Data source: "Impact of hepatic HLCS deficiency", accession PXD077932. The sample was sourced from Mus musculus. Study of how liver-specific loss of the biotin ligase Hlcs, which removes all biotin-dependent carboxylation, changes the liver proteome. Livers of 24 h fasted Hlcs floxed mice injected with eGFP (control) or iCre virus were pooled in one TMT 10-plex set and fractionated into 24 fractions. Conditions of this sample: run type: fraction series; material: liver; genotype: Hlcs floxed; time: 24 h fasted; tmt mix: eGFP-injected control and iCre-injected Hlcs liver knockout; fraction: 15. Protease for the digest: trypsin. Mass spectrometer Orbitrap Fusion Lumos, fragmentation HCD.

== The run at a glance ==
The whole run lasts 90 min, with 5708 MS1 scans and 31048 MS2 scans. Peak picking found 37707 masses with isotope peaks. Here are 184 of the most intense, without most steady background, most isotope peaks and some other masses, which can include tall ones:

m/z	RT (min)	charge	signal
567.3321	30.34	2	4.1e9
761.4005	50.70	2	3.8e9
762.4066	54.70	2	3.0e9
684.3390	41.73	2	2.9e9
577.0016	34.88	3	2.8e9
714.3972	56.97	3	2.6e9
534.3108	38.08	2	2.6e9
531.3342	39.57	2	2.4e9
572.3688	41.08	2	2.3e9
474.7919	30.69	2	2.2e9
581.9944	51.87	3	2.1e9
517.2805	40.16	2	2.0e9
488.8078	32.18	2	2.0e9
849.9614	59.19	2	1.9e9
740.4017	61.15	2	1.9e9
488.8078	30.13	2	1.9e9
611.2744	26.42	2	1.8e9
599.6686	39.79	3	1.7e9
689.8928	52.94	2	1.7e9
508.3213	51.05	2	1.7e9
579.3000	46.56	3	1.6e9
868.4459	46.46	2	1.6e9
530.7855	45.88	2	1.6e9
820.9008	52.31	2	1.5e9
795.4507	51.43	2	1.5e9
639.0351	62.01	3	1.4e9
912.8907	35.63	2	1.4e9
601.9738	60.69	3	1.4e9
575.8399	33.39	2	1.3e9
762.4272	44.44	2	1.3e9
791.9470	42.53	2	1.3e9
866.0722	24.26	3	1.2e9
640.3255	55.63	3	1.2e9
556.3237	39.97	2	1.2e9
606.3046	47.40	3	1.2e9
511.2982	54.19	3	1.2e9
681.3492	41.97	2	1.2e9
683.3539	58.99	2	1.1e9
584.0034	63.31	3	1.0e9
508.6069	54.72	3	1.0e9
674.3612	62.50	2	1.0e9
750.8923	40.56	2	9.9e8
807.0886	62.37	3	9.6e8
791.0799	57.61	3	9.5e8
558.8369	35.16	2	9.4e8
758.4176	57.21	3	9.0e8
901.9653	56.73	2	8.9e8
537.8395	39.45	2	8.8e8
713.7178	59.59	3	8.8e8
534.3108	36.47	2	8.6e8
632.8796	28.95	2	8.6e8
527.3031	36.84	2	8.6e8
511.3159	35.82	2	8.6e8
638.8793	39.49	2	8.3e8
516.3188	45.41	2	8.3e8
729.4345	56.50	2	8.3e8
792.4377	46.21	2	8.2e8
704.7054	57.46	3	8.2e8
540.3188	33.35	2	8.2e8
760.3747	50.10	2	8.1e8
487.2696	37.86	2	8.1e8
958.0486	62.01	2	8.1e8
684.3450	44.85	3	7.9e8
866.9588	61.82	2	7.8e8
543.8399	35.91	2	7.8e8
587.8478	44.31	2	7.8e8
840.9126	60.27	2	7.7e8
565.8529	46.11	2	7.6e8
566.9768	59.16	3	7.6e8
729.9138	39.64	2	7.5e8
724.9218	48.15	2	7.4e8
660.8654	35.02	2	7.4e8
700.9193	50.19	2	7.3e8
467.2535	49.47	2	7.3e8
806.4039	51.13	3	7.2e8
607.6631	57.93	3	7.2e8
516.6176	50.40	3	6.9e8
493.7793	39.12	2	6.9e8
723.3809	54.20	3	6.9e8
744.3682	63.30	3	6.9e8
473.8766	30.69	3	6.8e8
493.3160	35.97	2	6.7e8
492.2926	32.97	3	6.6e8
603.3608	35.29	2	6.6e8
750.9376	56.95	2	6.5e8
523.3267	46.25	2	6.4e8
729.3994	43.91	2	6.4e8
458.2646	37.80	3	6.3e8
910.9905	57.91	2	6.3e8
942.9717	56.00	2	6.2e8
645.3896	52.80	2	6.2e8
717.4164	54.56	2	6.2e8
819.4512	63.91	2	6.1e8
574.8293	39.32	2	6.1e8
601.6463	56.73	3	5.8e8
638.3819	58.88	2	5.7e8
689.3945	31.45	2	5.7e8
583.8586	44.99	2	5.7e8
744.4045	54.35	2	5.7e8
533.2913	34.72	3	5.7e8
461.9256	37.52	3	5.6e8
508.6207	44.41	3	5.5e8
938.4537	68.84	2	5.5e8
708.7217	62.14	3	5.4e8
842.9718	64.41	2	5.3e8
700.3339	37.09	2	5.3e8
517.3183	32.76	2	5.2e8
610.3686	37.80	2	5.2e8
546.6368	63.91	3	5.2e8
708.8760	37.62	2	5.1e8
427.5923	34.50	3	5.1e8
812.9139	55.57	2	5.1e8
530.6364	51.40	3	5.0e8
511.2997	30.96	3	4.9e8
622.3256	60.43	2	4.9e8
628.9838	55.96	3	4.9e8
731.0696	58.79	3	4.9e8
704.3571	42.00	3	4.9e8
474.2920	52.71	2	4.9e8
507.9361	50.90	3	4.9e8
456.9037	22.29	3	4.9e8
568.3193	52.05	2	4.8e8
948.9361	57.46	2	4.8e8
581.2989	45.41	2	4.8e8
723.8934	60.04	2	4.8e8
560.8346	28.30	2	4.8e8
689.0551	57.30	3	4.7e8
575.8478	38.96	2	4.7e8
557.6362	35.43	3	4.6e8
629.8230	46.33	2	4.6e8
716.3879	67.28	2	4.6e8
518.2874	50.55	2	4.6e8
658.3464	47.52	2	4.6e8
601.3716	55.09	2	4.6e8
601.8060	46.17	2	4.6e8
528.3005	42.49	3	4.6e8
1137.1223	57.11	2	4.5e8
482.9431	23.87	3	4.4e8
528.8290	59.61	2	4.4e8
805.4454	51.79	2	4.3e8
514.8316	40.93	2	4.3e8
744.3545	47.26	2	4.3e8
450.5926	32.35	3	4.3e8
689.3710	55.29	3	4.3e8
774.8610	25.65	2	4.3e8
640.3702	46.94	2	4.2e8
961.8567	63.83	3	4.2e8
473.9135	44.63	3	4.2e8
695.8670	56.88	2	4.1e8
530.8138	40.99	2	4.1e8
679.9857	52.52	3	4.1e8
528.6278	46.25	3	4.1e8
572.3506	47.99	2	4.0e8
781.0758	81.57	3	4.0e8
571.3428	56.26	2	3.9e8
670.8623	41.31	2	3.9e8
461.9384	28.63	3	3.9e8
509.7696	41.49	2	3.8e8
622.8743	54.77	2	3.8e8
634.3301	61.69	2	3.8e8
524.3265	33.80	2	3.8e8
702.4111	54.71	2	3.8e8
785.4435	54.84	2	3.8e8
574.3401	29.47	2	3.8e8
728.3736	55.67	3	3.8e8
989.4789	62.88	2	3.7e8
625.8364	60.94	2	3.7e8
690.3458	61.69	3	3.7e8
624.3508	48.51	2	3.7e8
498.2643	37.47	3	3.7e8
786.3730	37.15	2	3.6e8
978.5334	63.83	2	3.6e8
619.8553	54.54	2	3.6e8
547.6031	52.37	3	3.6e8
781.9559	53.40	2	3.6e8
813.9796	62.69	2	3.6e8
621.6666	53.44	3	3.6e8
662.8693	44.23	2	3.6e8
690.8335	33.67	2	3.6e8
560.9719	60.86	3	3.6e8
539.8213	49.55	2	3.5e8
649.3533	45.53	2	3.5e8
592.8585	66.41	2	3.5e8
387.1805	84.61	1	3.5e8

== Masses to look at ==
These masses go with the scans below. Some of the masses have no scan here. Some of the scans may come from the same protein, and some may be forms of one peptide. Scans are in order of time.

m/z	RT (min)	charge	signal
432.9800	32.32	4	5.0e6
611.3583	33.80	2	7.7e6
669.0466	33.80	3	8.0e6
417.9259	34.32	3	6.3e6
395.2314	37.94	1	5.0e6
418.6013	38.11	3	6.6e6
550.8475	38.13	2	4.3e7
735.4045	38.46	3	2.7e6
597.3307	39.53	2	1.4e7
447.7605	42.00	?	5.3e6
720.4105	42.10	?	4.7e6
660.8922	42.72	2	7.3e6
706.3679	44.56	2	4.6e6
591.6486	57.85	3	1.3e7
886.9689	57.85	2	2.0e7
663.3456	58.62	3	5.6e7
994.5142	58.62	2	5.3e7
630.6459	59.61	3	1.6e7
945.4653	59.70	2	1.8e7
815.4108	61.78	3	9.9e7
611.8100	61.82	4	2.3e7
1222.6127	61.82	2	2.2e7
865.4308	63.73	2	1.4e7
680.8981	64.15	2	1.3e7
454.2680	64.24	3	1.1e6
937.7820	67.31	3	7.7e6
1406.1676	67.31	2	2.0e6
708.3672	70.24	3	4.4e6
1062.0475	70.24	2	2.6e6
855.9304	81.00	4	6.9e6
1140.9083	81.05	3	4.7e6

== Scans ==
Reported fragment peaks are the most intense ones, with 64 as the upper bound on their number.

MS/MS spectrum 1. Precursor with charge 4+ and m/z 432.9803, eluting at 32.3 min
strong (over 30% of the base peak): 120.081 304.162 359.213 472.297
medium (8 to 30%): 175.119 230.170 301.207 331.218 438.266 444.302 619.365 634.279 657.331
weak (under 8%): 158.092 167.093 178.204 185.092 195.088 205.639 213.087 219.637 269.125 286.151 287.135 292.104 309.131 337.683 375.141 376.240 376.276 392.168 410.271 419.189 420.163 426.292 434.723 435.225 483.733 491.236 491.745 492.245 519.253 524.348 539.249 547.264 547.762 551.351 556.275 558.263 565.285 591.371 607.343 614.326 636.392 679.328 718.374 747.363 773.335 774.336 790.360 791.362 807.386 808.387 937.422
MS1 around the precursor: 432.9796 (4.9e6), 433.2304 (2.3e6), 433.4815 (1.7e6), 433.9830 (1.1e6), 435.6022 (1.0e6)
Fragment assignments: y1 +R 175.119, y2 +E 304.162, y3 +D 419.189, y5²⁺ +VR 337.683, y7²⁺ +GH 434.723, y8²⁺ +N 491.745, b1 +[TMT6plex]-E 359.213, b2 +I 472.297, b3 +F 619.365, y1-NH3 158.092, y2-H2O 286.151, y2-NH3 287.135, y4-NH3 558.263, y5-NH3 657.331, y9-NH3²⁺ 547.264, a1 331.218, a2 444.302, a3 591.371, int(GH-CO) 167.093, int(GH) 195.088, int(NGH) 309.131, imm(F) 120.081, tag ion 230.170
Likeliest peptide: [TMT6plex]-EIFQNGHVRDER (99%)
From: Tryptophan 2,3-dioxygenase (Tdo2, P48776)
Likely also present: [TMT6plex]-AHLLDNTER (3+), giving b2 438.266, y4 519.253, b3 551.351, y5 634.279, y6 747.363

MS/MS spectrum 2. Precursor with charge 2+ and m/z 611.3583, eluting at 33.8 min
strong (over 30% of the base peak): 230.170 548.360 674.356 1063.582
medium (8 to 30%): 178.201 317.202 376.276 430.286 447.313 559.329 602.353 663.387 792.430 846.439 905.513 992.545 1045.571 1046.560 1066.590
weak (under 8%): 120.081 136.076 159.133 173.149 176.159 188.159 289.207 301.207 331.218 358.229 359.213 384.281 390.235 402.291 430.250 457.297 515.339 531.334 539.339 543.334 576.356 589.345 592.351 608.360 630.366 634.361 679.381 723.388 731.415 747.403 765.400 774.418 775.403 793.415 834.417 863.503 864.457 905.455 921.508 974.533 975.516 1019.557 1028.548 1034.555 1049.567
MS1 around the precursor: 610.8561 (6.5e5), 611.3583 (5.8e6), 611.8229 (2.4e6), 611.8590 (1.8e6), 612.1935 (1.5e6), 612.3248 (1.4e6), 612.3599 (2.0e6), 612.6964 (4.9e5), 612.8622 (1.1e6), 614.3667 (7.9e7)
Fragment assignments: y1 +K[TMT6plex] 376.276, y3 +TD 592.351, y4 +A 663.387, y5 +E 792.430, y6 +L 905.513, b1 +[TMT6plex]-S 317.202, b2 +L 430.286, b3 +E 559.329, b4 +A 630.366, b5 +T 731.415, b6 +D 846.439, y5-H2O 774.418, y5-NH3 775.403, a1 289.207, a2 402.291, a3 531.334, prec-H2O²⁺ 602.353, tag ion 230.170
Likeliest peptide: [TMT6plex]-SLEATDK[TMT6plex] (99%)
From: Cell cycle regulator of non-homologous end joining (Cyren, Q8BHZ5)

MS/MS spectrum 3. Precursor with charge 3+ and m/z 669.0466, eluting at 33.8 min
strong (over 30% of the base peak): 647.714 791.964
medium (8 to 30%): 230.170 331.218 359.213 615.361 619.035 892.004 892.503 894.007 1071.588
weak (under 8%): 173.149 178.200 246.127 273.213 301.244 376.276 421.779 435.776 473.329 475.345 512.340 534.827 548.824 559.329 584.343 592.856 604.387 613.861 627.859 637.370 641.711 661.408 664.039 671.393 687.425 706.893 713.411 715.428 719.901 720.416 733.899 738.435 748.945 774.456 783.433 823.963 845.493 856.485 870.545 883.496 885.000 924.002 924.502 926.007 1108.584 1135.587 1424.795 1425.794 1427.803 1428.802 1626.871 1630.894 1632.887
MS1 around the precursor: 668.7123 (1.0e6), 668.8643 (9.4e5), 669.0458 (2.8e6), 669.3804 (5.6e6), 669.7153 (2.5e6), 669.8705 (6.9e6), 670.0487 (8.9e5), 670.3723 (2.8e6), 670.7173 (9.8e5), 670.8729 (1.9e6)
Fragment assignments: y1 +K[TMT6plex] 376.276, y2 +V 475.345, y3 +E 604.387, y8 1135.587, y11²⁺ +PGK[TMT6plex] 823.963, b1 +[TMT6plex]-E 359.213, b4 +PGK[TMT6plex] 870.545, b4²⁺ 435.776, b6²⁺ +PE 548.824, b7²⁺ +A 584.343, b8²⁺ +S 627.859, y4-CH4SO 687.425, y5-CH4SO 774.456, y6-CH4SO 845.493, y8-CH4SO 1071.588, y11-CH4SO²⁺ 791.964, a1 331.218, prec-CH4SO³⁺ 647.714, tag ion 230.170
Likeliest peptide: [TMT6plex]-EPGK[TMT6plex]PEASM[Oxidation]EVK[TMT6plex] (99%)
From: Inter-alpha-trypsin inhibitor heavy chain H2 (Itih2, Q61703)

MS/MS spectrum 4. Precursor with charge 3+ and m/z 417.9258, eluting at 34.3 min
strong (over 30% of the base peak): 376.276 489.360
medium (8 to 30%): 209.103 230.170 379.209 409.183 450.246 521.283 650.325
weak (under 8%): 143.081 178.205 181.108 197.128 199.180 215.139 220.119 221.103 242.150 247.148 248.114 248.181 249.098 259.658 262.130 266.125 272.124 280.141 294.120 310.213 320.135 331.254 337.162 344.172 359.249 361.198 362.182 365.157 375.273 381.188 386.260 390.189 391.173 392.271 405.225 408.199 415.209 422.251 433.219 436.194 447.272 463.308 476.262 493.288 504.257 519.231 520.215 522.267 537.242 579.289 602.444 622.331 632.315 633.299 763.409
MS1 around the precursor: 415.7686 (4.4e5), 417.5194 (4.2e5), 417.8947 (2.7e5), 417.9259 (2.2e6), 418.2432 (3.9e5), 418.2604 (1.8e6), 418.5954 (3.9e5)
Fragment assignments: y1 +K[TMT6plex] 376.276, y2 +I 489.360, y3 +L 602.444, b2 +LQ 242.150, b3 +H 379.209, b4 +A 450.246, b5 +A 521.283, b6 +E 650.325, b7 +L 763.409, y1-NH3 359.249, b3-H2O 361.198, b3-NH3 362.182, b4-NH3 433.219, b5-NH3 504.257, b6-H2O 632.315, b6-NH3 633.299, a4 422.251, a5 493.288, a6 622.331, int(AA) 143.081, int(HA-CO) 181.108, int(HA) 209.103, int(QH) 266.125, int(AAE) 272.124, int(HAA) 280.141, int(QHA) 337.162, int(QHAA) 408.199, int(HAAE) 409.183, tag ion 230.170
Likeliest peptide: LQHAAELIK[TMT6plex] (99%)
From: Programmed cell death 6-interacting protein (Pdcd6ip, Q9WU78)

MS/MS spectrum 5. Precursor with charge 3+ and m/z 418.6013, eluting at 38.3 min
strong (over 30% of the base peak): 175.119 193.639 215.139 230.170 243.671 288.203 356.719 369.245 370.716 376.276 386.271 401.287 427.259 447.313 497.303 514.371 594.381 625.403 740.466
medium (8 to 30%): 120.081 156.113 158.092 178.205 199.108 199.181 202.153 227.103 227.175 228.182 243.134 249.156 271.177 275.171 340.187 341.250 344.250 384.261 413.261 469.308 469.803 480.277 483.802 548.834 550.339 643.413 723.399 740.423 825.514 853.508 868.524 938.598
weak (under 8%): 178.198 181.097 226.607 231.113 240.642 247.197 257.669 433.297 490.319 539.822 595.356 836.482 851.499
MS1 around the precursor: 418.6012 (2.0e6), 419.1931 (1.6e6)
Fragment assignments: y1 +R 175.119, y2 +L 288.203, y3 +I 401.287, y4 +L 514.371, y5 +E 643.413, y6 +P 740.466, y7 +Q 868.524, b1 +[TMT6plex]-R 386.271, b1²⁺ 193.639, b2²⁺ +Q 257.669, b4 +PE 740.423, b4²⁺ 370.716, b5 +L 853.508, b5²⁺ 427.259, b6²⁺ +I 483.802, y1-NH3 158.092, y2-NH3 271.177, y3-NH3 384.261, y5-H2O 625.403, y7-NH3 851.499, b2-NH3 497.303, b2-NH3²⁺ 249.156, b4-NH3 723.399, b5-NH3 836.482, a5 825.514, int(PE-CO) 199.108, int(LI-CO) 199.181, int(EL-CO) 215.139, int(PE) 227.103, int(LI) 227.175, int(EL) 243.134, int(PEL) 340.187, tag ion 230.170
Likeliest peptide: [TMT6plex]-RQPELILR (99%)
From: Leukotriene-B4 omega-hydroxylase 3 (Cyp4f14, Q9EP75)

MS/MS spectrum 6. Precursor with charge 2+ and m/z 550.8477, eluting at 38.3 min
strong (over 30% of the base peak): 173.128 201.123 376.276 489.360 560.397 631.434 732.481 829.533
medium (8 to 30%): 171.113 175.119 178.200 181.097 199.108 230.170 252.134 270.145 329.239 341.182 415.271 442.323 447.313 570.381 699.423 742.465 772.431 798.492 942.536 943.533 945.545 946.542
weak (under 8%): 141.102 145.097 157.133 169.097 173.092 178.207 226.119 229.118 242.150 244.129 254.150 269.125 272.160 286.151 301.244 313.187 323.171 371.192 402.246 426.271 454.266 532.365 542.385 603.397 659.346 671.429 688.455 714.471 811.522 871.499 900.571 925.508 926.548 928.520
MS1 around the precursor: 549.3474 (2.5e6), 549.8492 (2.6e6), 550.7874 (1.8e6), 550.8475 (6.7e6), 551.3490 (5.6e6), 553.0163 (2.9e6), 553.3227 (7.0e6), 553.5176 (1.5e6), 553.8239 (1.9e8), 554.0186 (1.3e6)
Fragment assignments: y1 +K[TMT6plex] 376.276, y2 +I 489.360, y3 +A 560.397, y4 +A 631.434, y5 +T 732.481, y6 +P 829.533, y6²⁺ 415.271, y7 +A 900.571, b2 +SL 201.123, b3 +A 272.160, y3-H2O 542.385, y5-H2O 714.471, y6-H2O 811.522, b3-H2O 254.150, a2 173.128, int(AP-CO) 141.102, int(TA-CO) 145.097, int(AP) 169.097, int(PT-CO) 171.113, int(TA) 173.092, int(PT-H2O) 181.097, int(PT) 199.108, int(TAA-H2O) 226.119, int(TAA) 244.129, int(APT-H2O) 252.134, int(APT) 270.145, int(APTA) 341.182, int(PTAAI) 454.266, tag ion 230.170
Likeliest peptide: SLAPTAAIK[TMT6plex] (99%)
From: Inter-alpha-trypsin inhibitor heavy chain H2 (Itih2, Q61703)

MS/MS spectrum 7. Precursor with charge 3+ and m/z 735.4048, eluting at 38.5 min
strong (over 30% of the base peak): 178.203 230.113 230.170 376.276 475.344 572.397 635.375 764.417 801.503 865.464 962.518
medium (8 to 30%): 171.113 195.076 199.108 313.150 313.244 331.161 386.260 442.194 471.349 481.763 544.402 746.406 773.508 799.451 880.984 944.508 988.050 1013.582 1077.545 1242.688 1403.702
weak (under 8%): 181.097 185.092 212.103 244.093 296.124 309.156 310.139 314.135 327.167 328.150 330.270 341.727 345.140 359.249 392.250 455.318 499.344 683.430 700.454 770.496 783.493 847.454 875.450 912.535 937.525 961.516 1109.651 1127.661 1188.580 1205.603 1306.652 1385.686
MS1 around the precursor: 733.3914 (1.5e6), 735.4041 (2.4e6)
Fragment assignments: y1 +K[TMT6plex] 376.276, y2 +V 475.344, y3 +C[Carbamidomethyl] 635.375, y4 +E 764.417, y5 +T 865.464, y6 +P 962.518, y6²⁺ 481.763, y7 +D 1077.545, y8 +Q 1205.603, y9 +T 1306.652, y10 +P 1403.702, y11²⁺ +K[TMT6plex] 880.984, y12²⁺ +L 937.525, y13²⁺ +T 988.050, b2 +TQ 230.113, b3 +T 331.161, b5 +LK[TMT6plex] 801.503, b8 +PTQ 1127.661, b9 +D 1242.688, y1-NH3 359.249, y4-H2O 746.406, y5-H2O 847.454, y6-H2O 944.508, y8-NH3 1188.580, y10-H2O 1385.686, b2-H2O 212.103, b3-H2O 313.150, b3-NH3 314.135, b5-H2O 783.493, b5-H2O²⁺ 392.250, b8-H2O 1109.651, a5 773.508, int(PT-CO) 171.113, int(PT-H2O) 181.097, int(PT) 199.108, int(QD) 244.093, int(PTQ-H2O) 309.156, int(PTE-H2O) 310.139, int(PTQ) 327.167, int(PTE) 328.150, int(TQD) 345.140, int(PTQD) 442.194, int(K[TMT6plex]P) 455.318, int(LK[TMT6plex]) 471.349, int(TLK[TMT6plex]) 572.397, int(QTLK[TMT6plex]) 700.454, tag ion 230.170
Likeliest peptide: TQTLK[TMT6plex]PTQDPTEC[Carbamidomethyl]VK[TMT6plex] (99%)
From: Solute carrier organic anion transporter family member 1A1 (Slco1a1, Q9QXZ6) (or a close relative)

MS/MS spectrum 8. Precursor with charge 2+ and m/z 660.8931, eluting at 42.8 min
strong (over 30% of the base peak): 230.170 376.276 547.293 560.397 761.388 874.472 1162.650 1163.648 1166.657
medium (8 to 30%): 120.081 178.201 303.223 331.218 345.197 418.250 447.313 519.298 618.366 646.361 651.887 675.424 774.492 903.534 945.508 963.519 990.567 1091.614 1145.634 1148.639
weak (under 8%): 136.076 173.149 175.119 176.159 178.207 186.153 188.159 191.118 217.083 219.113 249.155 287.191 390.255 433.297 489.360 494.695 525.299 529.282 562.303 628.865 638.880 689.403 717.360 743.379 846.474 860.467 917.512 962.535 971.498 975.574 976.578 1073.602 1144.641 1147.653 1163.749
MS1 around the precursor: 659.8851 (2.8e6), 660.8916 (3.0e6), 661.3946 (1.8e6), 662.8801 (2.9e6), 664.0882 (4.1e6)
Fragment assignments: y1 +K[TMT6plex] 376.276, y2 +A 447.313, y3 +L 560.397, y4 +D 675.424, y5 +V 774.492, y6 +E 903.534, y7 +S 990.567, b1 +[TMT6plex]-T 331.218, b2 +S 418.250, b3 +E 547.293, b4 +V 646.361, b5 +D 761.388, b6 +L 874.472, b7 +A 945.508, b3-H2O 529.282, b5-H2O 743.379, a1 303.223, a2 390.255, a3 519.298, a4 618.366, a6 846.474, a7 917.512, prec-H2O²⁺ 651.887, int(SE) 217.083, tag ion 230.170
Likeliest peptide: [TMT6plex]-TSEVDLAK[TMT6plex] (99%)
From: Programmed cell death 6-interacting protein (Pdcd6ip, Q9WU78)

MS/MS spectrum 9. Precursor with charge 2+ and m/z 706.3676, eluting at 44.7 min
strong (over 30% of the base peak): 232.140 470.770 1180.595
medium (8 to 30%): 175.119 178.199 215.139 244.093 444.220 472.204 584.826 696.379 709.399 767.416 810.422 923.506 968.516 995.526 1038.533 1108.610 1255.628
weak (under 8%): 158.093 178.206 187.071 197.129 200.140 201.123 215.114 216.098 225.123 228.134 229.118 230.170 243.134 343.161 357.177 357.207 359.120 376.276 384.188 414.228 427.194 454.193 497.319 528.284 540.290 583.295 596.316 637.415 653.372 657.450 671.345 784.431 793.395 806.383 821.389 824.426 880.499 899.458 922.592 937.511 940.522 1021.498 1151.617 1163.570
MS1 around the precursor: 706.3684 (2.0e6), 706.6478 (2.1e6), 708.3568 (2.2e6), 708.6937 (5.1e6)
Fragment assignments: y1 +R 175.119, y2 +G 232.140, y4 +PD 444.220, y6²⁺ +LR 357.207, y7²⁺ +N 414.228, y8²⁺ +I 470.770, y9²⁺ +D 528.284, y10²⁺ +L 584.826, b3 +GGE 244.093, b4 +L 357.177, b5 +D 472.204, b9 968.516, b11 +PD 1180.595, y1-NH3 158.093, y2-NH3 215.114, y4-NH3 427.194, y5-NH3 583.295, y6-NH3 696.379, y7-NH3 810.422, y8-NH3 923.506, y9-NH3 1038.533, y10-NH3 1151.617, b5-H2O 454.193, b11-NH3 1163.570, a3 216.098, a9 940.522, int(GE) 187.071, int(IN-CO) 200.140, int(LD-CO) 201.123, int(EL-CO) 215.139, int(EL-H2O) 225.123, int(IN) 228.134, int(LD) 229.118, int(EL) 243.134, int(DIN) 343.161, int(INLR) 497.319
Likeliest peptide: GGELDINLRPDGR (99%)
From: Phenazine biosynthesis-like domain-containing protein 2 (Pbld2, Q9CXN7)

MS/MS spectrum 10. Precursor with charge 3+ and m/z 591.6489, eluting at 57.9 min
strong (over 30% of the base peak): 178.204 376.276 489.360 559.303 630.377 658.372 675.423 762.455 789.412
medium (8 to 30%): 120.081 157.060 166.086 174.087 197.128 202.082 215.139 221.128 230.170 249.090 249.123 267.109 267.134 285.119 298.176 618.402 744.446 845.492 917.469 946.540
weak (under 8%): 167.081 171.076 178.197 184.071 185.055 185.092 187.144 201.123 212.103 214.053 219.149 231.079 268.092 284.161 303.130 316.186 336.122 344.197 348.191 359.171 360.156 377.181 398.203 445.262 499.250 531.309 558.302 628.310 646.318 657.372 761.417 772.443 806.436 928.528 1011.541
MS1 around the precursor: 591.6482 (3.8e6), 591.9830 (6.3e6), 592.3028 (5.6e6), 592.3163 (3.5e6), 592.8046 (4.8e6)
Fragment assignments: y1 +K[TMT6plex] 376.276, y2 +L 489.360, y3 +E 618.402, y4 +G 675.423, y5 +S 762.455, b2 +NS 202.082, b3 +T 303.130, y5-H2O 744.446, y6-CH4SO 845.492, y7-CH4SO 946.540, b2-H2O 184.071, b2-NH3 185.055, b3-H2O 285.119, b4-H2O 398.203, b5-H2O 499.250, b6-H2O 646.318, a2 174.087, int(TL-CO) 187.144, int(TL-H2O) 197.128, int(VT) 201.123, int(TL) 215.139, int(TF-CO) 221.128, int(TM[Oxidation]-H2O) 231.079, int(TM[Oxidation]) 249.090, int(TF) 249.123, int(TLT-H2O) 298.176, int(TLT) 316.186, int(TM[Oxidation]S) 336.122, int(TFV) 348.191, imm(F) 120.081, tag ion 230.170
Likeliest peptide: NSTLTFVTM[Oxidation]SGELK[TMT6plex] (99%)
From: Phenazine biosynthesis-like domain-containing protein 2 (Pbld2, Q9CXN7) (or a close relative)

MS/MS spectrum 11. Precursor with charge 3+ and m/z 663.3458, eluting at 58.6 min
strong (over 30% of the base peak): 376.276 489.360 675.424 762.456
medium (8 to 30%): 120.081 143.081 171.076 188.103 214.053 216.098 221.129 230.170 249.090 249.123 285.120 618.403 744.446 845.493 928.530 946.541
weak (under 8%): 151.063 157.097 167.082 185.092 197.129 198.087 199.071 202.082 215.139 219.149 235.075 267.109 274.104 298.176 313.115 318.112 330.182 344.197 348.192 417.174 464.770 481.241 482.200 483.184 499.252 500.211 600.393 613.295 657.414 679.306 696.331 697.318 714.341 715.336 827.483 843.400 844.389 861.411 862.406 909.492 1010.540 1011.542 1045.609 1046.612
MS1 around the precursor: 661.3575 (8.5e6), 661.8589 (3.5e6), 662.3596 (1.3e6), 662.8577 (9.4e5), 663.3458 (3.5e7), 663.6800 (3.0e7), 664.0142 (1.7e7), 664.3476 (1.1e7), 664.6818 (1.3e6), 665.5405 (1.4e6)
Relative to scan 10, this peptide measures about 215.09 Da heavier. Recurring here: that scan's y1, y2, y3, y4 and y5. Shifted by that mass: that scan's b2 to 417.174 (b4 here).
Fragment assignments: y1 +K[TMT6plex] 376.276, y2 +L 489.360, y3 +E 618.403, y4 +G 675.424, y5 +S 762.456, y6 +M[Oxidation] 909.492, y7 +T 1010.540, b2 +NT 216.098, b4 +NS 417.174, y3-H2O 600.393, y4-H2O 657.414, y5-H2O 744.446, y6-CH4SO 845.493, y7-CH4SO 946.541, y8-CH4SO 1045.609, b2-H2O 198.087, b2-NH3 199.071, b3-NH3 313.115, b5-H2O 500.211, b6-H2O 613.295, b7-H2O 714.341, b8-H2O 861.411, a2 188.103, int(TL-H2O) 197.129, int(NS) 202.082, int(TL) 215.139, int(TF-CO) 221.129, int(M[Oxidation]S) 235.075, int(TM[Oxidation]) 249.090, int(TF) 249.123, int(SGE) 274.104, int(TFV-H2O) 330.182, int(TFV) 348.192, imm(F) 120.081, tag ion 230.170, y7 iso1 1011.542, y8-CH4SO iso1 1046.612
Likeliest peptide: NTNSTLTFVTM[Oxidation]SGELK[TMT6plex] (99%)
From: Phenazine biosynthesis-like domain-containing protein 2 (Pbld2, Q9CXN7)

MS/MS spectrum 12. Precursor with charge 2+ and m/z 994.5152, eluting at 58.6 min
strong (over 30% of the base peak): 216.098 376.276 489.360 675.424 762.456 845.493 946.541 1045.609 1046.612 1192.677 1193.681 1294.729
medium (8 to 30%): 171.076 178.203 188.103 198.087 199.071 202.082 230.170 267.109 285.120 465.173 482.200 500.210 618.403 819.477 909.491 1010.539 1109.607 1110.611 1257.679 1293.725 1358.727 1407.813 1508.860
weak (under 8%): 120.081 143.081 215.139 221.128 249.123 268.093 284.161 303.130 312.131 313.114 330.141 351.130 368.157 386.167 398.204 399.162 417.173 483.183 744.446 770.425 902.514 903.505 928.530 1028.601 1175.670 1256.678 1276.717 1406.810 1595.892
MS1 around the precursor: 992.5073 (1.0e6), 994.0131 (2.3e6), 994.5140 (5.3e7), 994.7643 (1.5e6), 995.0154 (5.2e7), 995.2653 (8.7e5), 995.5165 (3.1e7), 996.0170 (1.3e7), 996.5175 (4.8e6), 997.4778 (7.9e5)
The same neutral mass as scan 11, in a different charge state and at about the same time. Recurring here: scan 11's b4, y1, y2, y3, y4, y5, y6 and y7.
Fragment assignments: y1 +K[TMT6plex] 376.276, y2 +L 489.360, y3 +E 618.403, y4 +G 675.424, y5 +S 762.456, y6 +M[Oxidation] 909.491, y7 +T 1010.539, y8 +V 1109.607, y9 +F 1256.678, b2 +NT 216.098, b3 +N 330.141, b4 +S 417.173, y5-H2O 744.446, y6-CH4SO 845.493, y7-CH4SO 946.541, y8-CH4SO 1045.609, y9-CH4SO 1192.677, y10-CH4SO 1293.725, y11-CH4SO 1406.810, b2-H2O 198.087, b2-NH3 199.071, b3-H2O 312.131, b3-NH3 313.114, b4-H2O 399.162, b5-H2O 500.210, a2 188.103, int(TNS-H2O) 285.120, int(TNS) 303.130, imm(F) 120.081, tag ion 230.170, y8-CH4SO iso1 1046.612, y8 iso1 1110.611
Likeliest peptide: NTNSTLTFVTM[Oxidation]SGELK[TMT6plex] (99%)
From: Phenazine biosynthesis-like domain-containing protein 2 (Pbld2, Q9CXN7)

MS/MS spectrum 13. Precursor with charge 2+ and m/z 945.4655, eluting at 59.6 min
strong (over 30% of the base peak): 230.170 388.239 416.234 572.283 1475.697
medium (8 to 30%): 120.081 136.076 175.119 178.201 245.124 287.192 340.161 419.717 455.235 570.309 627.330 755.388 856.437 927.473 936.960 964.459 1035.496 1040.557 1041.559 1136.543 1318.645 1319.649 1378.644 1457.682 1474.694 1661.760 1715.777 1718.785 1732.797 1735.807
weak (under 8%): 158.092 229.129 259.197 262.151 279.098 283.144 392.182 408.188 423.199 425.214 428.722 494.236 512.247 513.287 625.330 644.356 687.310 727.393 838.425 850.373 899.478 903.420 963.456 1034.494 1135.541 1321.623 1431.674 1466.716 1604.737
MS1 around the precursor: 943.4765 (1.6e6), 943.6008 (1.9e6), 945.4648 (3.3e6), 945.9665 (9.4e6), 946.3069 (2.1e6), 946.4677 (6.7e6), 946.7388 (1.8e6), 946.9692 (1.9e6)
Fragment assignments: y1 +R 175.119, y2 +S 262.151, y3 +Y 425.214, y4 +F 572.283, y5 +D 687.310, y6 +Y 850.373, y7 +L 963.456, y8 +A 1034.494, y9 +T 1135.541, y13 1474.694, b1 +[TMT6plex]-G 287.192, b2 +E 416.234, b3 +P 513.287, b4 +G 570.309, b5 +G 627.330, b6 +Q 755.388, b7 +T 856.437, b8 +A 927.473, b9 +L 1040.557, b11 +YD 1318.645, y1-NH3 158.092, y2-NH3 245.124, y3-NH3 408.188, b7-H2O 838.425, a1 259.197, a2 388.239, a6 727.393, a8 899.478, prec-NH3²⁺ 936.960, int(YD) 279.098, int(PGGQ) 340.161, int(LYD) 392.182, int(PGGQTA) 512.247, imm(F) 120.081, imm(Y) 136.076, tag ion 230.170, y7 iso1 964.459, b9 iso1 1041.559
Likeliest peptide: [TMT6plex]-GEPGGQTALYDFYSR (99%)
From: Phenazine biosynthesis-like domain-containing protein 2 (Pbld2, Q9CXN7)

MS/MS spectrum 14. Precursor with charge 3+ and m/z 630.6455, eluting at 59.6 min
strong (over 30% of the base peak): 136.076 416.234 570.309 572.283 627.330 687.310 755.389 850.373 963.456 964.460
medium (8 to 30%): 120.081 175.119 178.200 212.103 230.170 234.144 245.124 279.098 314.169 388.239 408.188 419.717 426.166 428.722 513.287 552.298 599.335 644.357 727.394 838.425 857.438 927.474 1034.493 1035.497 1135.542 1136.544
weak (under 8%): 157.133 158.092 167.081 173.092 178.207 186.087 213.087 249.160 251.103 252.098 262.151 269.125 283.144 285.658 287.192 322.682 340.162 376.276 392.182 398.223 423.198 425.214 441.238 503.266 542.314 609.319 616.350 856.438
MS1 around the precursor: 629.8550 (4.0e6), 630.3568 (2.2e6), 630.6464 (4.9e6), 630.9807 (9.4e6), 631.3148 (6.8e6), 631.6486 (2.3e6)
The same neutral mass as scan 13, at another charge and at about the same time. The peaks in common include scan 13's y2, y3, y4, y5, y6, y7, y8 and y9.
Fragment assignments: y1 +R 175.119, y2 +S 262.151, y3 +Y 425.214, y4 +F 572.283, y5 +D 687.310, y6 +Y 850.373, y7 +L 963.456, y8 +A 1034.493, y9 +T 1135.542, b1 +[TMT6plex]-G 287.192, b2 +E 416.234, b3 +P 513.287, b4 +G 570.309, b5 +G 627.330, b6 +Q 755.389, b7 +T 856.438, b8 +A 927.474, y1-NH3 158.092, y2-NH3 245.124, y3-NH3 408.188, b2-H2O 398.223, b4-H2O 552.298, b5-H2O 609.319, b7-H2O 838.425, a2 388.239, a4 542.314, a5 599.335, a6 727.394, int(TA) 173.092, int(GQ) 186.087, int(PGG) 212.103, int(YS) 251.103, int(YD) 279.098, int(PGGQ) 340.162, int(LYD) 392.182, int(YDF) 426.166, imm(F) 120.081, imm(Y) 136.076, tag ion 230.170, y7 iso1 964.460
Likeliest peptide: [TMT6plex]-GEPGGQTALYDFYSR (99%)
From: Phenazine biosynthesis-like domain-containing protein 2 (Pbld2, Q9CXN7)

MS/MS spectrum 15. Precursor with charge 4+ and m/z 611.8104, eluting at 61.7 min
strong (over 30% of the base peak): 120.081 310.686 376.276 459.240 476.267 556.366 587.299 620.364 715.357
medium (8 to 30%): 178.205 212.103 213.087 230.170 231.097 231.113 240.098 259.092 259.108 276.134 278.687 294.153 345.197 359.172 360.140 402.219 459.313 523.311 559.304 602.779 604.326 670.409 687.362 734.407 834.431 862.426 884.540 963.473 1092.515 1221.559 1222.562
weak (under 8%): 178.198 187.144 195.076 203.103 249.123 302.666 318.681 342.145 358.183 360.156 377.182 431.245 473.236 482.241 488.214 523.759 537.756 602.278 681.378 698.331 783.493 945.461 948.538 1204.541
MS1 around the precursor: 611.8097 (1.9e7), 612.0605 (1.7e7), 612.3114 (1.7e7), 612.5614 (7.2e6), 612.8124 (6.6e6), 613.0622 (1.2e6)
Fragment assignments: y1 +K[TMT6plex] 376.276, y2 +M[Oxidation] 523.311, y3 +P 620.364, y3²⁺ 310.686, y4 +N 734.407, y6 +TL 948.538, b1 +[TMT6plex]-D 345.197, b2 +G 402.219, b3 +G 459.240, b4 +Q 587.299, b5 +Q 715.357, b6 +F 862.426, b7 +T 963.473, b8 +E 1092.515, b9 +E 1221.559, y2-CH4SO 459.313, y3-CH4SO 556.366, y3-CH4SO²⁺ 278.687, y4-CH4SO 670.409, y5-CH4SO 783.493, y6-CH4SO 884.540, b5-NH3 698.331, b7-H2O 945.461, b9-NH3 1204.541, a3 431.245, a4 559.304, a5 687.362, a6 834.431, int(TE-CO) 203.103, int(NP) 212.103, int(TE-H2O) 213.087, int(TE) 231.097, int(FT-H2O) 231.113, int(FT) 249.123, int(EE) 259.092, int(QF) 276.134, int(QFT-H2O) 359.172, int(TEE) 360.140, int(QFT) 377.182, imm(F) 120.081, tag ion 230.170, b9 iso1 1222.562
Likeliest peptide: [TMT6plex]-DGGQQFTEEFQTLNPM[Oxidation]K[TMT6plex] (99%)
From: Maleylacetoacetate isomerase (Gstz1, Q9WVL0)

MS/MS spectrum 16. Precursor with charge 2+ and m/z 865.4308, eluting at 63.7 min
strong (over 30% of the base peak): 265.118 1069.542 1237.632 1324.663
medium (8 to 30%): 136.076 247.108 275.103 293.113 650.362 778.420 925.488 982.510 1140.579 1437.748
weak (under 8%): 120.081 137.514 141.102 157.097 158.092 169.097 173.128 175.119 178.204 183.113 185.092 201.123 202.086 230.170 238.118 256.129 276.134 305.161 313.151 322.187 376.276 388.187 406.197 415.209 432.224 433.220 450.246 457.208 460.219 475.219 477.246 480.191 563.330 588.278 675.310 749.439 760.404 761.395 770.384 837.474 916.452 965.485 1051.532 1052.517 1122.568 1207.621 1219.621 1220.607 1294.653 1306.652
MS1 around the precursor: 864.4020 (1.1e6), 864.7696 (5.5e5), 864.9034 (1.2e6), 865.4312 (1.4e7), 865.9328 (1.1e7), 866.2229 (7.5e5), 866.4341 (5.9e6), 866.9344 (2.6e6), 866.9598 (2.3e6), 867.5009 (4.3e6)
Fragment assignments: y1 +R 175.119, y2 +F 322.187, y3 +Q 450.246, y4 +L 563.330, y5 +S 650.362, y6 +Q 778.420, y7 +F 925.488, y8 +G 982.510, y9 +S 1069.542, y10 +A 1140.579, y11 +P 1237.632, y12 +S 1324.663, y13 +L 1437.748, b2 +EY 293.113, b3 +L 406.197, y1-NH3 158.092, y2-NH3 305.161, y3-NH3 433.220, y6-H2O 760.404, y6-NH3 761.395, y8-NH3 965.485, y9-H2O 1051.532, y9-NH3 1052.517, y10-H2O 1122.568, y11-H2O 1219.621, y11-NH3 1220.607, y12-H2O 1306.652, b2-H2O 275.103, b3-H2O 388.187, b4-H2O 475.219, a2 265.118, int(PA-CO) 141.102, int(SP-CO) 157.097, int(PA) 169.097, int(LS-CO) 173.128, int(LS-H2O) 183.113, int(SP) 185.092, int(LS) 201.123, int(SPA-H2O) 238.118, int(SPA) 256.129, int(FQ) 276.134, int(PASG) 313.151, int(PASGF) 460.219, int(PASGFQ) 588.278, imm(F) 120.081, imm(Y) 136.076
Likeliest peptide: EYLSPASGFQSLQFR (99%)
From: Tryptophan 2,3-dioxygenase (Tdo2, P48776)

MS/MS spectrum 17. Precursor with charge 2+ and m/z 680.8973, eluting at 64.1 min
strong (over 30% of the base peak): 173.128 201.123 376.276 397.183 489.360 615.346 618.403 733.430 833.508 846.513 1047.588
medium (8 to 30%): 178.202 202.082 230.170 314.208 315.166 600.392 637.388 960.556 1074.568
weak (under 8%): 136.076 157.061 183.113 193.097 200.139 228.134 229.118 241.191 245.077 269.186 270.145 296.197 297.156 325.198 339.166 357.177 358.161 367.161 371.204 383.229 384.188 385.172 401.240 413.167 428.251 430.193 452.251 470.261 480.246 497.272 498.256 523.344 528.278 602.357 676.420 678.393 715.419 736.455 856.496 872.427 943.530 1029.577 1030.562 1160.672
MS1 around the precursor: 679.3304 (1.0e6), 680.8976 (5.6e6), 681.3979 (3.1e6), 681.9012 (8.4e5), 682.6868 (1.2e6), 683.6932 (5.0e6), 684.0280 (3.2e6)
Fragment assignments: y1 +K[TMT6plex] 376.276, y2 +I 489.360, y3 +E 618.403, y4 +D 733.430, y5 +L 846.513, y6 +N 960.556, y7 +S 1047.588, y8 +L 1160.672, y9²⁺ +L 637.388, b2 +SL 201.123, b3 +L 314.208, b4 +S 401.240, y3-H2O 600.392, y4-H2O 715.419, y6-NH3 943.530, y7-H2O 1029.577, y7-NH3 1030.562, b2-H2O 183.113, b3-H2O 296.197, b4-H2O 383.229, b5-H2O 497.272, b5-NH3 498.256, a2 173.128, int(NL-CO) 200.139, int(SN) 202.082, int(NL) 228.134, int(LD) 229.118, int(DE) 245.077, int(LSN-H2O) 297.156, int(LSN) 315.166, int(LDE) 358.161, int(LLSN) 428.251, int(SNLD) 430.193, tag ion 230.170
Likeliest peptide: SLLSNLDEIK[TMT6plex] (99%)
From: Programmed cell death 6-interacting protein (Pdcd6ip, Q9WU78)

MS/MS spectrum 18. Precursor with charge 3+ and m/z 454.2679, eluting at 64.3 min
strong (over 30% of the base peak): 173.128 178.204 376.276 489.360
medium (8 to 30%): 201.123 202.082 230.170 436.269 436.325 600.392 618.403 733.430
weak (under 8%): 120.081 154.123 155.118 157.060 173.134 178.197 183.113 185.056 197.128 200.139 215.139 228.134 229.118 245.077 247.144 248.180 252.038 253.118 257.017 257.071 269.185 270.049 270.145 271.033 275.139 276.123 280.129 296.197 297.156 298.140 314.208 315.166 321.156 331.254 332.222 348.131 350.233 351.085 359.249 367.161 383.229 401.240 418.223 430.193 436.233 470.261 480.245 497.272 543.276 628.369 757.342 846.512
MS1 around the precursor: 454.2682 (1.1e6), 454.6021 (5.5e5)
Same neutral mass as scan 17, at another charge and at about the same time. The peaks in common include scan 17's b2, b3, b4, y1, y2, y3, y4 and y5.
Fragment assignments: y1 +K[TMT6plex] 376.276, y2 +I 489.360, y3 +E 618.403, y4 +D 733.430, y5 +L 846.512, b2 +SL 201.123, b3 +L 314.208, b4 +S 401.240, b6 +NL 628.369, y1-NH3 359.249, y3-H2O 600.392, b2-H2O 183.113, b3-H2O 296.197, b4-H2O 383.229, b5-H2O 497.272, a2 173.128, int(NL-CO) 200.139, int(SN) 202.082, int(NL) 228.134, int(LD) 229.118, int(DE) 245.077, int(LSN-H2O) 297.156, int(LSN) 315.166, int(SNLD) 430.193, tag ion 230.170
Likeliest peptide: SLLSNLDEIK[TMT6plex] (99%)
From: Programmed cell death 6-interacting protein (Pdcd6ip, Q9WU78)

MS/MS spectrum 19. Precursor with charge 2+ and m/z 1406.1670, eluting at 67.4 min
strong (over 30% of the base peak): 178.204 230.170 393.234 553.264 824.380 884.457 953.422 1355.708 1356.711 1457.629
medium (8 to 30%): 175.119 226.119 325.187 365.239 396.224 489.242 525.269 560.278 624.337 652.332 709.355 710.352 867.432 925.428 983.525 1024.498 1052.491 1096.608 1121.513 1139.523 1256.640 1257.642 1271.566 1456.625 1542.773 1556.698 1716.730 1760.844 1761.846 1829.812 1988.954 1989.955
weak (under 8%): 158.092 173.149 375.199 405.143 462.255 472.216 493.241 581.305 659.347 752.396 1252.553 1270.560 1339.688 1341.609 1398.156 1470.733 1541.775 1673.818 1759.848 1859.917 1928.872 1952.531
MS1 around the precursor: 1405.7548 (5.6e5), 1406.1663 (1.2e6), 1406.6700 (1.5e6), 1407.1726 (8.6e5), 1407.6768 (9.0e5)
Fragment assignments: y1 +R 175.119, y3 +AE 375.199, y4 +N 489.242, y5 +A 560.278, y6 +V 659.347, y8 +PQ 884.457, y9 +V 983.525, y10 +L 1096.608, y11 +C[Carbamidomethyl] 1256.640, y12 +V 1355.708, y13 +D 1470.733, y14 +A 1541.775, y16 +SM 1759.848, b1 +[TMT6plex]-Y 393.234, b2 +C[Carbamidomethyl] 553.264, b3 +V 652.332, b4 +G 709.355, b5 +D 824.380, b6 +E 953.422, b7 +V 1052.491, b8 +S 1139.523, b9 +M 1270.560, b10 +A 1341.609, b11 +D 1456.625, y1-NH3 158.092, y4-NH3 472.216, y8-NH3 867.432, b8-H2O 1121.513, b9-H2O 1252.553, a1 365.239, a2 525.269, a3 624.337, a6 925.428, a7 1024.498, int(PQ) 226.119, int(VPQ) 325.187, int(PQVA) 396.224, int(SMAD) 405.143, int(PQVANA) 581.305, tag ion 230.170, y11 iso1 1257.642, y12 iso1 1356.711, y14 iso1 1542.773, y16 iso1 1760.844, y16 iso2 1761.846
Likeliest peptide: [TMT6plex]-YC[Carbamidomethyl]VGDEVSMADVC[Carbamidomethyl]LVPQVANAER (99%)
From: Maleylacetoacetate isomerase (Gstz1, Q9WVL0)

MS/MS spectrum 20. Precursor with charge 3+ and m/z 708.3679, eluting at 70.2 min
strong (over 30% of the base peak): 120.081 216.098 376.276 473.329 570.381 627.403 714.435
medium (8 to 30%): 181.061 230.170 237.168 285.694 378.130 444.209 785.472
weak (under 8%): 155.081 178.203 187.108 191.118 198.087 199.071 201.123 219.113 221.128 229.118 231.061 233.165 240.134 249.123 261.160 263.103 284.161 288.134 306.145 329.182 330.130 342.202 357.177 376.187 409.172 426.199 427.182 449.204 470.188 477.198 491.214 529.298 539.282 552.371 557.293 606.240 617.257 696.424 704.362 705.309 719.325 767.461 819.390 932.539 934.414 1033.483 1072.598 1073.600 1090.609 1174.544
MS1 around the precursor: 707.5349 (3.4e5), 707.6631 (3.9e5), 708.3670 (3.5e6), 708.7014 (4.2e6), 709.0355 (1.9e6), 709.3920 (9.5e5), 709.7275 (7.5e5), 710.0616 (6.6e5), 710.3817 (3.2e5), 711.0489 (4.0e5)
Fragment assignments: y1 +K[TMT6plex] 376.276, y2 +P 473.329, y2²⁺ 237.168, y3 +P 570.381, y3²⁺ 285.694, y4 +G 627.403, y5 +S 714.435, y6 +A 785.472, y7 +F 932.539, y9 +GT 1090.609, b2 +SQ 216.098, b3 +L 329.182, b4 +D 444.209, b5 +L 557.293, b6 +F 704.362, b7 +D 819.390, b8 +D 934.414, b9 +V 1033.483, y3-H2O 552.371, y5-H2O 696.424, y6-H2O 767.461, y9-H2O 1072.598, b2-H2O 198.087, b2-NH3 199.071, b4-H2O 426.199, b4-NH3 427.182, b5-H2O 539.282, a5 529.298, int(GP) 155.081, int(FA-CO) 191.118, int(LD-CO) 201.123, int(FA) 219.113, int(TF-CO) 221.128, int(LD) 229.118, int(DD) 231.061, int(LF-CO) 233.165, int(TF) 249.123, int(LF) 261.160, int(FD) 263.103, int(GTF-H2O) 288.134, int(GTF) 306.145, int(DDV) 330.130, int(LDL) 342.202, int(QLD) 357.177, int(DLF) 376.187, int(FDD) 378.130, int(FDDV) 477.198, int(DLFD) 491.214, imm(F) 120.081, tag ion 230.170
Likeliest peptide: SQLDLFDDVGTFASGPPK[TMT6plex] (99%)
From: ADP-ribosylation factor GTPase-activating protein 2 (Arfgap2, Q99K28)

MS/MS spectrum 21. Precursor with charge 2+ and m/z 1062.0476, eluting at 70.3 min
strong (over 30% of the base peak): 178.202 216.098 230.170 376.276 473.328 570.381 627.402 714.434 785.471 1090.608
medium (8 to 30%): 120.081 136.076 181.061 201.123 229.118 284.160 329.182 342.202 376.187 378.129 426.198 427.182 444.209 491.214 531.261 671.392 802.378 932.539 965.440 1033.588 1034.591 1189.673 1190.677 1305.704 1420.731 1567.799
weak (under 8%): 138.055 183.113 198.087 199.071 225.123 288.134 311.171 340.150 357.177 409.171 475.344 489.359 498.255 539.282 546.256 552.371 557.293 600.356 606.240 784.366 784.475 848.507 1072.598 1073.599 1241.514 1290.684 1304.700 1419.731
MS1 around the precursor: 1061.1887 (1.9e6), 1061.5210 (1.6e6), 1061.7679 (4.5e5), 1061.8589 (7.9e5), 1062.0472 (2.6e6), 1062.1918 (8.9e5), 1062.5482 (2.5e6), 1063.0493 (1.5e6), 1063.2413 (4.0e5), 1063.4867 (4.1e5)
Same neutral mass as scan 20, at another charge and at about the same time. Recurring here: scan 20's y1, y2, y3, y4, y5, y6, y7 and y9.
Fragment assignments: y1 +K[TMT6plex] 376.276, y2 +P 473.328, y3 +P 570.381, y4 +G 627.402, y5 +S 714.434, y6 +A 785.471, y7 +F 932.539, y8 +T 1033.588, y9 +G 1090.608, y10 +V 1189.673, y11 +D 1304.700, y12 +D 1419.731, b2 +SQ 216.098, b3 +L 329.182, b4 +D 444.209, b5 +L 557.293, y3-H2O 552.371, y9-H2O 1072.598, b2-H2O 198.087, b2-NH3 199.071, b3-H2O 311.171, b4-H2O 426.198, b4-NH3 427.182, b5-H2O 539.282, int(LD-CO) 201.123, int(LD) 229.118, int(LDL) 342.202, int(QLD) 357.177, int(DLF) 376.187, int(FDD) 378.129, int(DLFD) 491.214, imm(F) 120.081, tag ion 230.170, y8 iso1 1034.591, y9-H2O iso1 1073.599, y10 iso1 1190.677, y11 iso1 1305.704
Likeliest peptide: SQLDLFDDVGTFASGPPK[TMT6plex] (99%)
From: ADP-ribosylation factor GTPase-activating protein 2 (Arfgap2, Q99K28)

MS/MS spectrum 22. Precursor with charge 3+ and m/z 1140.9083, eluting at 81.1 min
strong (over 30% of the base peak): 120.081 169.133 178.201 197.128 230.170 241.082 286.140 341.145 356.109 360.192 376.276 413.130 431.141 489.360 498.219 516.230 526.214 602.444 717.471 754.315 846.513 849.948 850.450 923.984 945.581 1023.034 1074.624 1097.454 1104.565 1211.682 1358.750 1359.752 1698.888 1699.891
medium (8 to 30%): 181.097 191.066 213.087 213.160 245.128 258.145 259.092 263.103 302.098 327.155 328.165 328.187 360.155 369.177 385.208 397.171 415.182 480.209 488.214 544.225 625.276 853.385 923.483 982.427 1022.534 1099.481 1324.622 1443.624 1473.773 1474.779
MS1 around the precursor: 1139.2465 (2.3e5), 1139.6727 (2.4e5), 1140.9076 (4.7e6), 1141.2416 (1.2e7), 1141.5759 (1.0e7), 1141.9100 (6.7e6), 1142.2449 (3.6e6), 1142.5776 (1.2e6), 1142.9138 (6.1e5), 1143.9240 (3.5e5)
Fragment assignments: y1 +K[TMT6plex] 376.276, y2 +I 489.360, y3 +L 602.444, y4 +D 717.471, y5 +E 846.513, y6 +V 945.581, y7 +E 1074.624, y8 +H 1211.682, y9 +F 1358.750, y10 +D 1473.773, y12 +PQ 1698.888, y12²⁺ 849.948, y13²⁺ +F 923.483, y15²⁺ +PT 1022.534, b2 +EE 259.092, b4 +DG 431.141, b5 +I 544.225, b2-H2O 241.082, b3-H2O 356.109, b4-H2O 413.130, b5-H2O 526.214, b6-H2O 625.276, b8-H2O 853.385, a5 516.230, int(PV-CO) 169.133, int(PV) 197.128, int(IV) 213.160, int(FP) 245.128, int(DF) 263.103, int(DGI) 286.140, int(EDG) 302.098, int(VLD) 328.187, int(PQD) 341.145, int(DFP) 360.155, int(PVY) 360.192, int(DGIV) 385.208, int(EDGI) 415.182, int(FPQD) 488.214, int(PQDFHE) 754.315, imm(F) 120.081, tag ion 230.170, y12²⁺ iso1 850.450, y13²⁺ iso1 923.984, y9 iso1 1359.752, y10 iso1 1474.779, y12 iso1 1699.891
Likeliest peptide: EEDGIVLDFPVYPTFPQDFHEVEDLIK[TMT6plex] (99%)
From: Phenazine biosynthesis-like domain-containing protein 2 (Pbld2, Q9CXN7)

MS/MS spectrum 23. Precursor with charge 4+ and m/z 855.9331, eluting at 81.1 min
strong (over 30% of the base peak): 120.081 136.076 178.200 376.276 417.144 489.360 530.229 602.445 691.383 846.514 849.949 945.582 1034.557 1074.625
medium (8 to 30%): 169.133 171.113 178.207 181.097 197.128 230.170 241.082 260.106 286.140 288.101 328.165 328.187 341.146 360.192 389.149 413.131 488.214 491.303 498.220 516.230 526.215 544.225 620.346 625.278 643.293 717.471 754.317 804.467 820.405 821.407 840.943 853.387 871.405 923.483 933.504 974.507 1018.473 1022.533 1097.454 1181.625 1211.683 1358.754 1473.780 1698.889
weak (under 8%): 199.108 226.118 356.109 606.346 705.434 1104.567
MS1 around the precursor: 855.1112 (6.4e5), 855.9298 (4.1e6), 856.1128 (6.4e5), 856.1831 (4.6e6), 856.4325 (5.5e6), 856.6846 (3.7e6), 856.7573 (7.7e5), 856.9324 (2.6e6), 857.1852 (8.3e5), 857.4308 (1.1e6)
The same neutral mass as scan 22, at another charge and at about the same time. Shared peaks include scan 22's y7, y8, y9, y10, y12, y12²⁺, y13²⁺ and y15²⁺.
Fragment assignments: y1 +K[TMT6plex] 376.276, y2 +I 489.360, y3 +L 602.445, y4 +D 717.471, y5 +E 846.514, y6 +V 945.582, y7 +E 1074.625, y8 +H 1211.683, y8²⁺ 606.346, y9 +F 1358.754, y10 +D 1473.780, y12 +PQ 1698.889, y12²⁺ 849.949, y13²⁺ +F 923.483, y15²⁺ +PT 1022.533, b5 544.225, b6 +V 643.293, b8 +LD 871.405, b9 +F 1018.473, y12-H2O²⁺ 840.943, b2-H2O 241.082, b3-H2O 356.109, b4-H2O 413.131, b5-H2O 526.215, b6-H2O 625.278, b8-H2O 853.387, a5 516.230, int(PV-CO) 169.133, int(GI) 171.113, int(PT-H2O) 181.097, int(PV) 197.128, int(PT) 199.108, int(PQ) 226.118, int(DGI) 286.140, int(VLD) 328.187, int(PQD) 341.146, int(PVY) 360.192, int(FPQD) 488.214, int(PQDFHE) 754.317, imm(F) 120.081, imm(Y) 136.076, tag ion 230.170
Likeliest peptide: EEDGIVLDFPVYPTFPQDFHEVEDLIK[TMT6plex] (99%)
From: Phenazine biosynthesis-like domain-containing protein 2 (Pbld2, Q9CXN7)

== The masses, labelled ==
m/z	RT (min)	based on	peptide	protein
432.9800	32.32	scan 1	[TMT6plex]-EIFQNGHVRDER	Tdo2
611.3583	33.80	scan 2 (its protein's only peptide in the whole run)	[TMT6plex]-SLEATDK[TMT6plex]	Cyren (rests on one peptide)
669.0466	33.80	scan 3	[TMT6plex]-EPGK[TMT6plex]PEASM[Oxidation]EVK[TMT6plex]	Itih2
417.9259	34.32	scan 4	LQHAAELIK[TMT6plex]	Pdcd6ip
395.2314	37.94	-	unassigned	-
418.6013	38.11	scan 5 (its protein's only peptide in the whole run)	[TMT6plex]-RQPELILR	Cyp4f14 (rests on one peptide)
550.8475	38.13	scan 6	SLAPTAAIK[TMT6plex]	Itih2
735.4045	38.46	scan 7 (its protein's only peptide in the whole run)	TQTLK[TMT6plex]PTQDPTEC[Carbamidomethyl]VK[TMT6plex]	Slco1a1 (or a close relative) (rests on one peptide)
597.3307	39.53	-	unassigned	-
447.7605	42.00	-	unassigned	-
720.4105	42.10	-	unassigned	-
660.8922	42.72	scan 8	[TMT6plex]-TSEVDLAK[TMT6plex]	Pdcd6ip
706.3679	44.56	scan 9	GGELDINLRPDGR	Pbld2
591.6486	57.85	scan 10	NSTLTFVTM[Oxidation]SGELK[TMT6plex]	Pbld2 (or a close relative)
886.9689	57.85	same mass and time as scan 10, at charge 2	NSTLTFVTM[Oxidation]SGELK[TMT6plex]	Pbld2 (or a close relative)
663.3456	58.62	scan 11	NTNSTLTFVTM[Oxidation]SGELK[TMT6plex]	Pbld2
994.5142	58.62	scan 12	NTNSTLTFVTM[Oxidation]SGELK[TMT6plex]	Pbld2
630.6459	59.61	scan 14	[TMT6plex]-GEPGGQTALYDFYSR	Pbld2
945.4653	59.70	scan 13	[TMT6plex]-GEPGGQTALYDFYSR	Pbld2
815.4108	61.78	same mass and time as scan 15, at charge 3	[TMT6plex]-DGGQQFTEEFQTLNPM[Oxidation]K[TMT6plex]	Gstz1
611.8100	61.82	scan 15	[TMT6plex]-DGGQQFTEEFQTLNPM[Oxidation]K[TMT6plex]	Gstz1
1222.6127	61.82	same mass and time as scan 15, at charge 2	[TMT6plex]-DGGQQFTEEFQTLNPM[Oxidation]K[TMT6plex]	Gstz1
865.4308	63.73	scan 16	EYLSPASGFQSLQFR	Tdo2
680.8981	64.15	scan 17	SLLSNLDEIK[TMT6plex]	Pdcd6ip
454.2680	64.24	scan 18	SLLSNLDEIK[TMT6plex]	Pdcd6ip
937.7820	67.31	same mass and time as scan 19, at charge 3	[TMT6plex]-YC[Carbamidomethyl]VGDEVSMADVC[Carbamidomethyl]LVPQVANAER	Gstz1
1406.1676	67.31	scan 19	[TMT6plex]-YC[Carbamidomethyl]VGDEVSMADVC[Carbamidomethyl]LVPQVANAER	Gstz1
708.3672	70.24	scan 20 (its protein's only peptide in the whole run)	SQLDLFDDVGTFASGPPK[TMT6plex]	Arfgap2 (rests on one peptide)
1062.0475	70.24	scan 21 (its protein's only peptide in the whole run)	SQLDLFDDVGTFASGPPK[TMT6plex]	Arfgap2 (rests on one peptide)
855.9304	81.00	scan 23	EEDGIVLDFPVYPTFPQDFHEVEDLIK[TMT6plex]	Pbld2
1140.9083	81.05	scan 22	EEDGIVLDFPVYPTFPQDFHEVEDLIK[TMT6plex]	Pbld2

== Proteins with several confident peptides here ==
- Scans 1 and 16: 2 peptides of Tryptophan 2,3-dioxygenase (Tdo2, P48776). These scans cover residues 95-106 and 145-159 of its 406 residues.
- Scans 3 and 6: 2 peptides of Inter-alpha-trypsin inhibitor heavy chain H2 (Itih2, Q61703). These scans cover residues 597-605 and 879-890 of its 946 residues.
- Scans 4, 8, 17 and 18: 3 peptides of Programmed cell death 6-interacting protein (Pdcd6ip, Q9WU78). These scans cover residues 12-19, 277-285 and 554-563 of its 869 residues.
- Scans 9, 10, 11, 12, 13, 14, 22 and 23: 5 peptides of Phenazine biosynthesis-like domain-containing protein 2 (Pbld2, Q9CXN7). These scans cover residues 96-111, 115-141, 202-216 and 259-271 of its 288 residues. 1 of the peptides could also come from a close relative.
- Scans 15 and 19: 2 peptides of Maleylacetoacetate isomerase (Gstz1, Q9WVL0). These scans cover residues 41-57 and 153-175 of its 216 residues.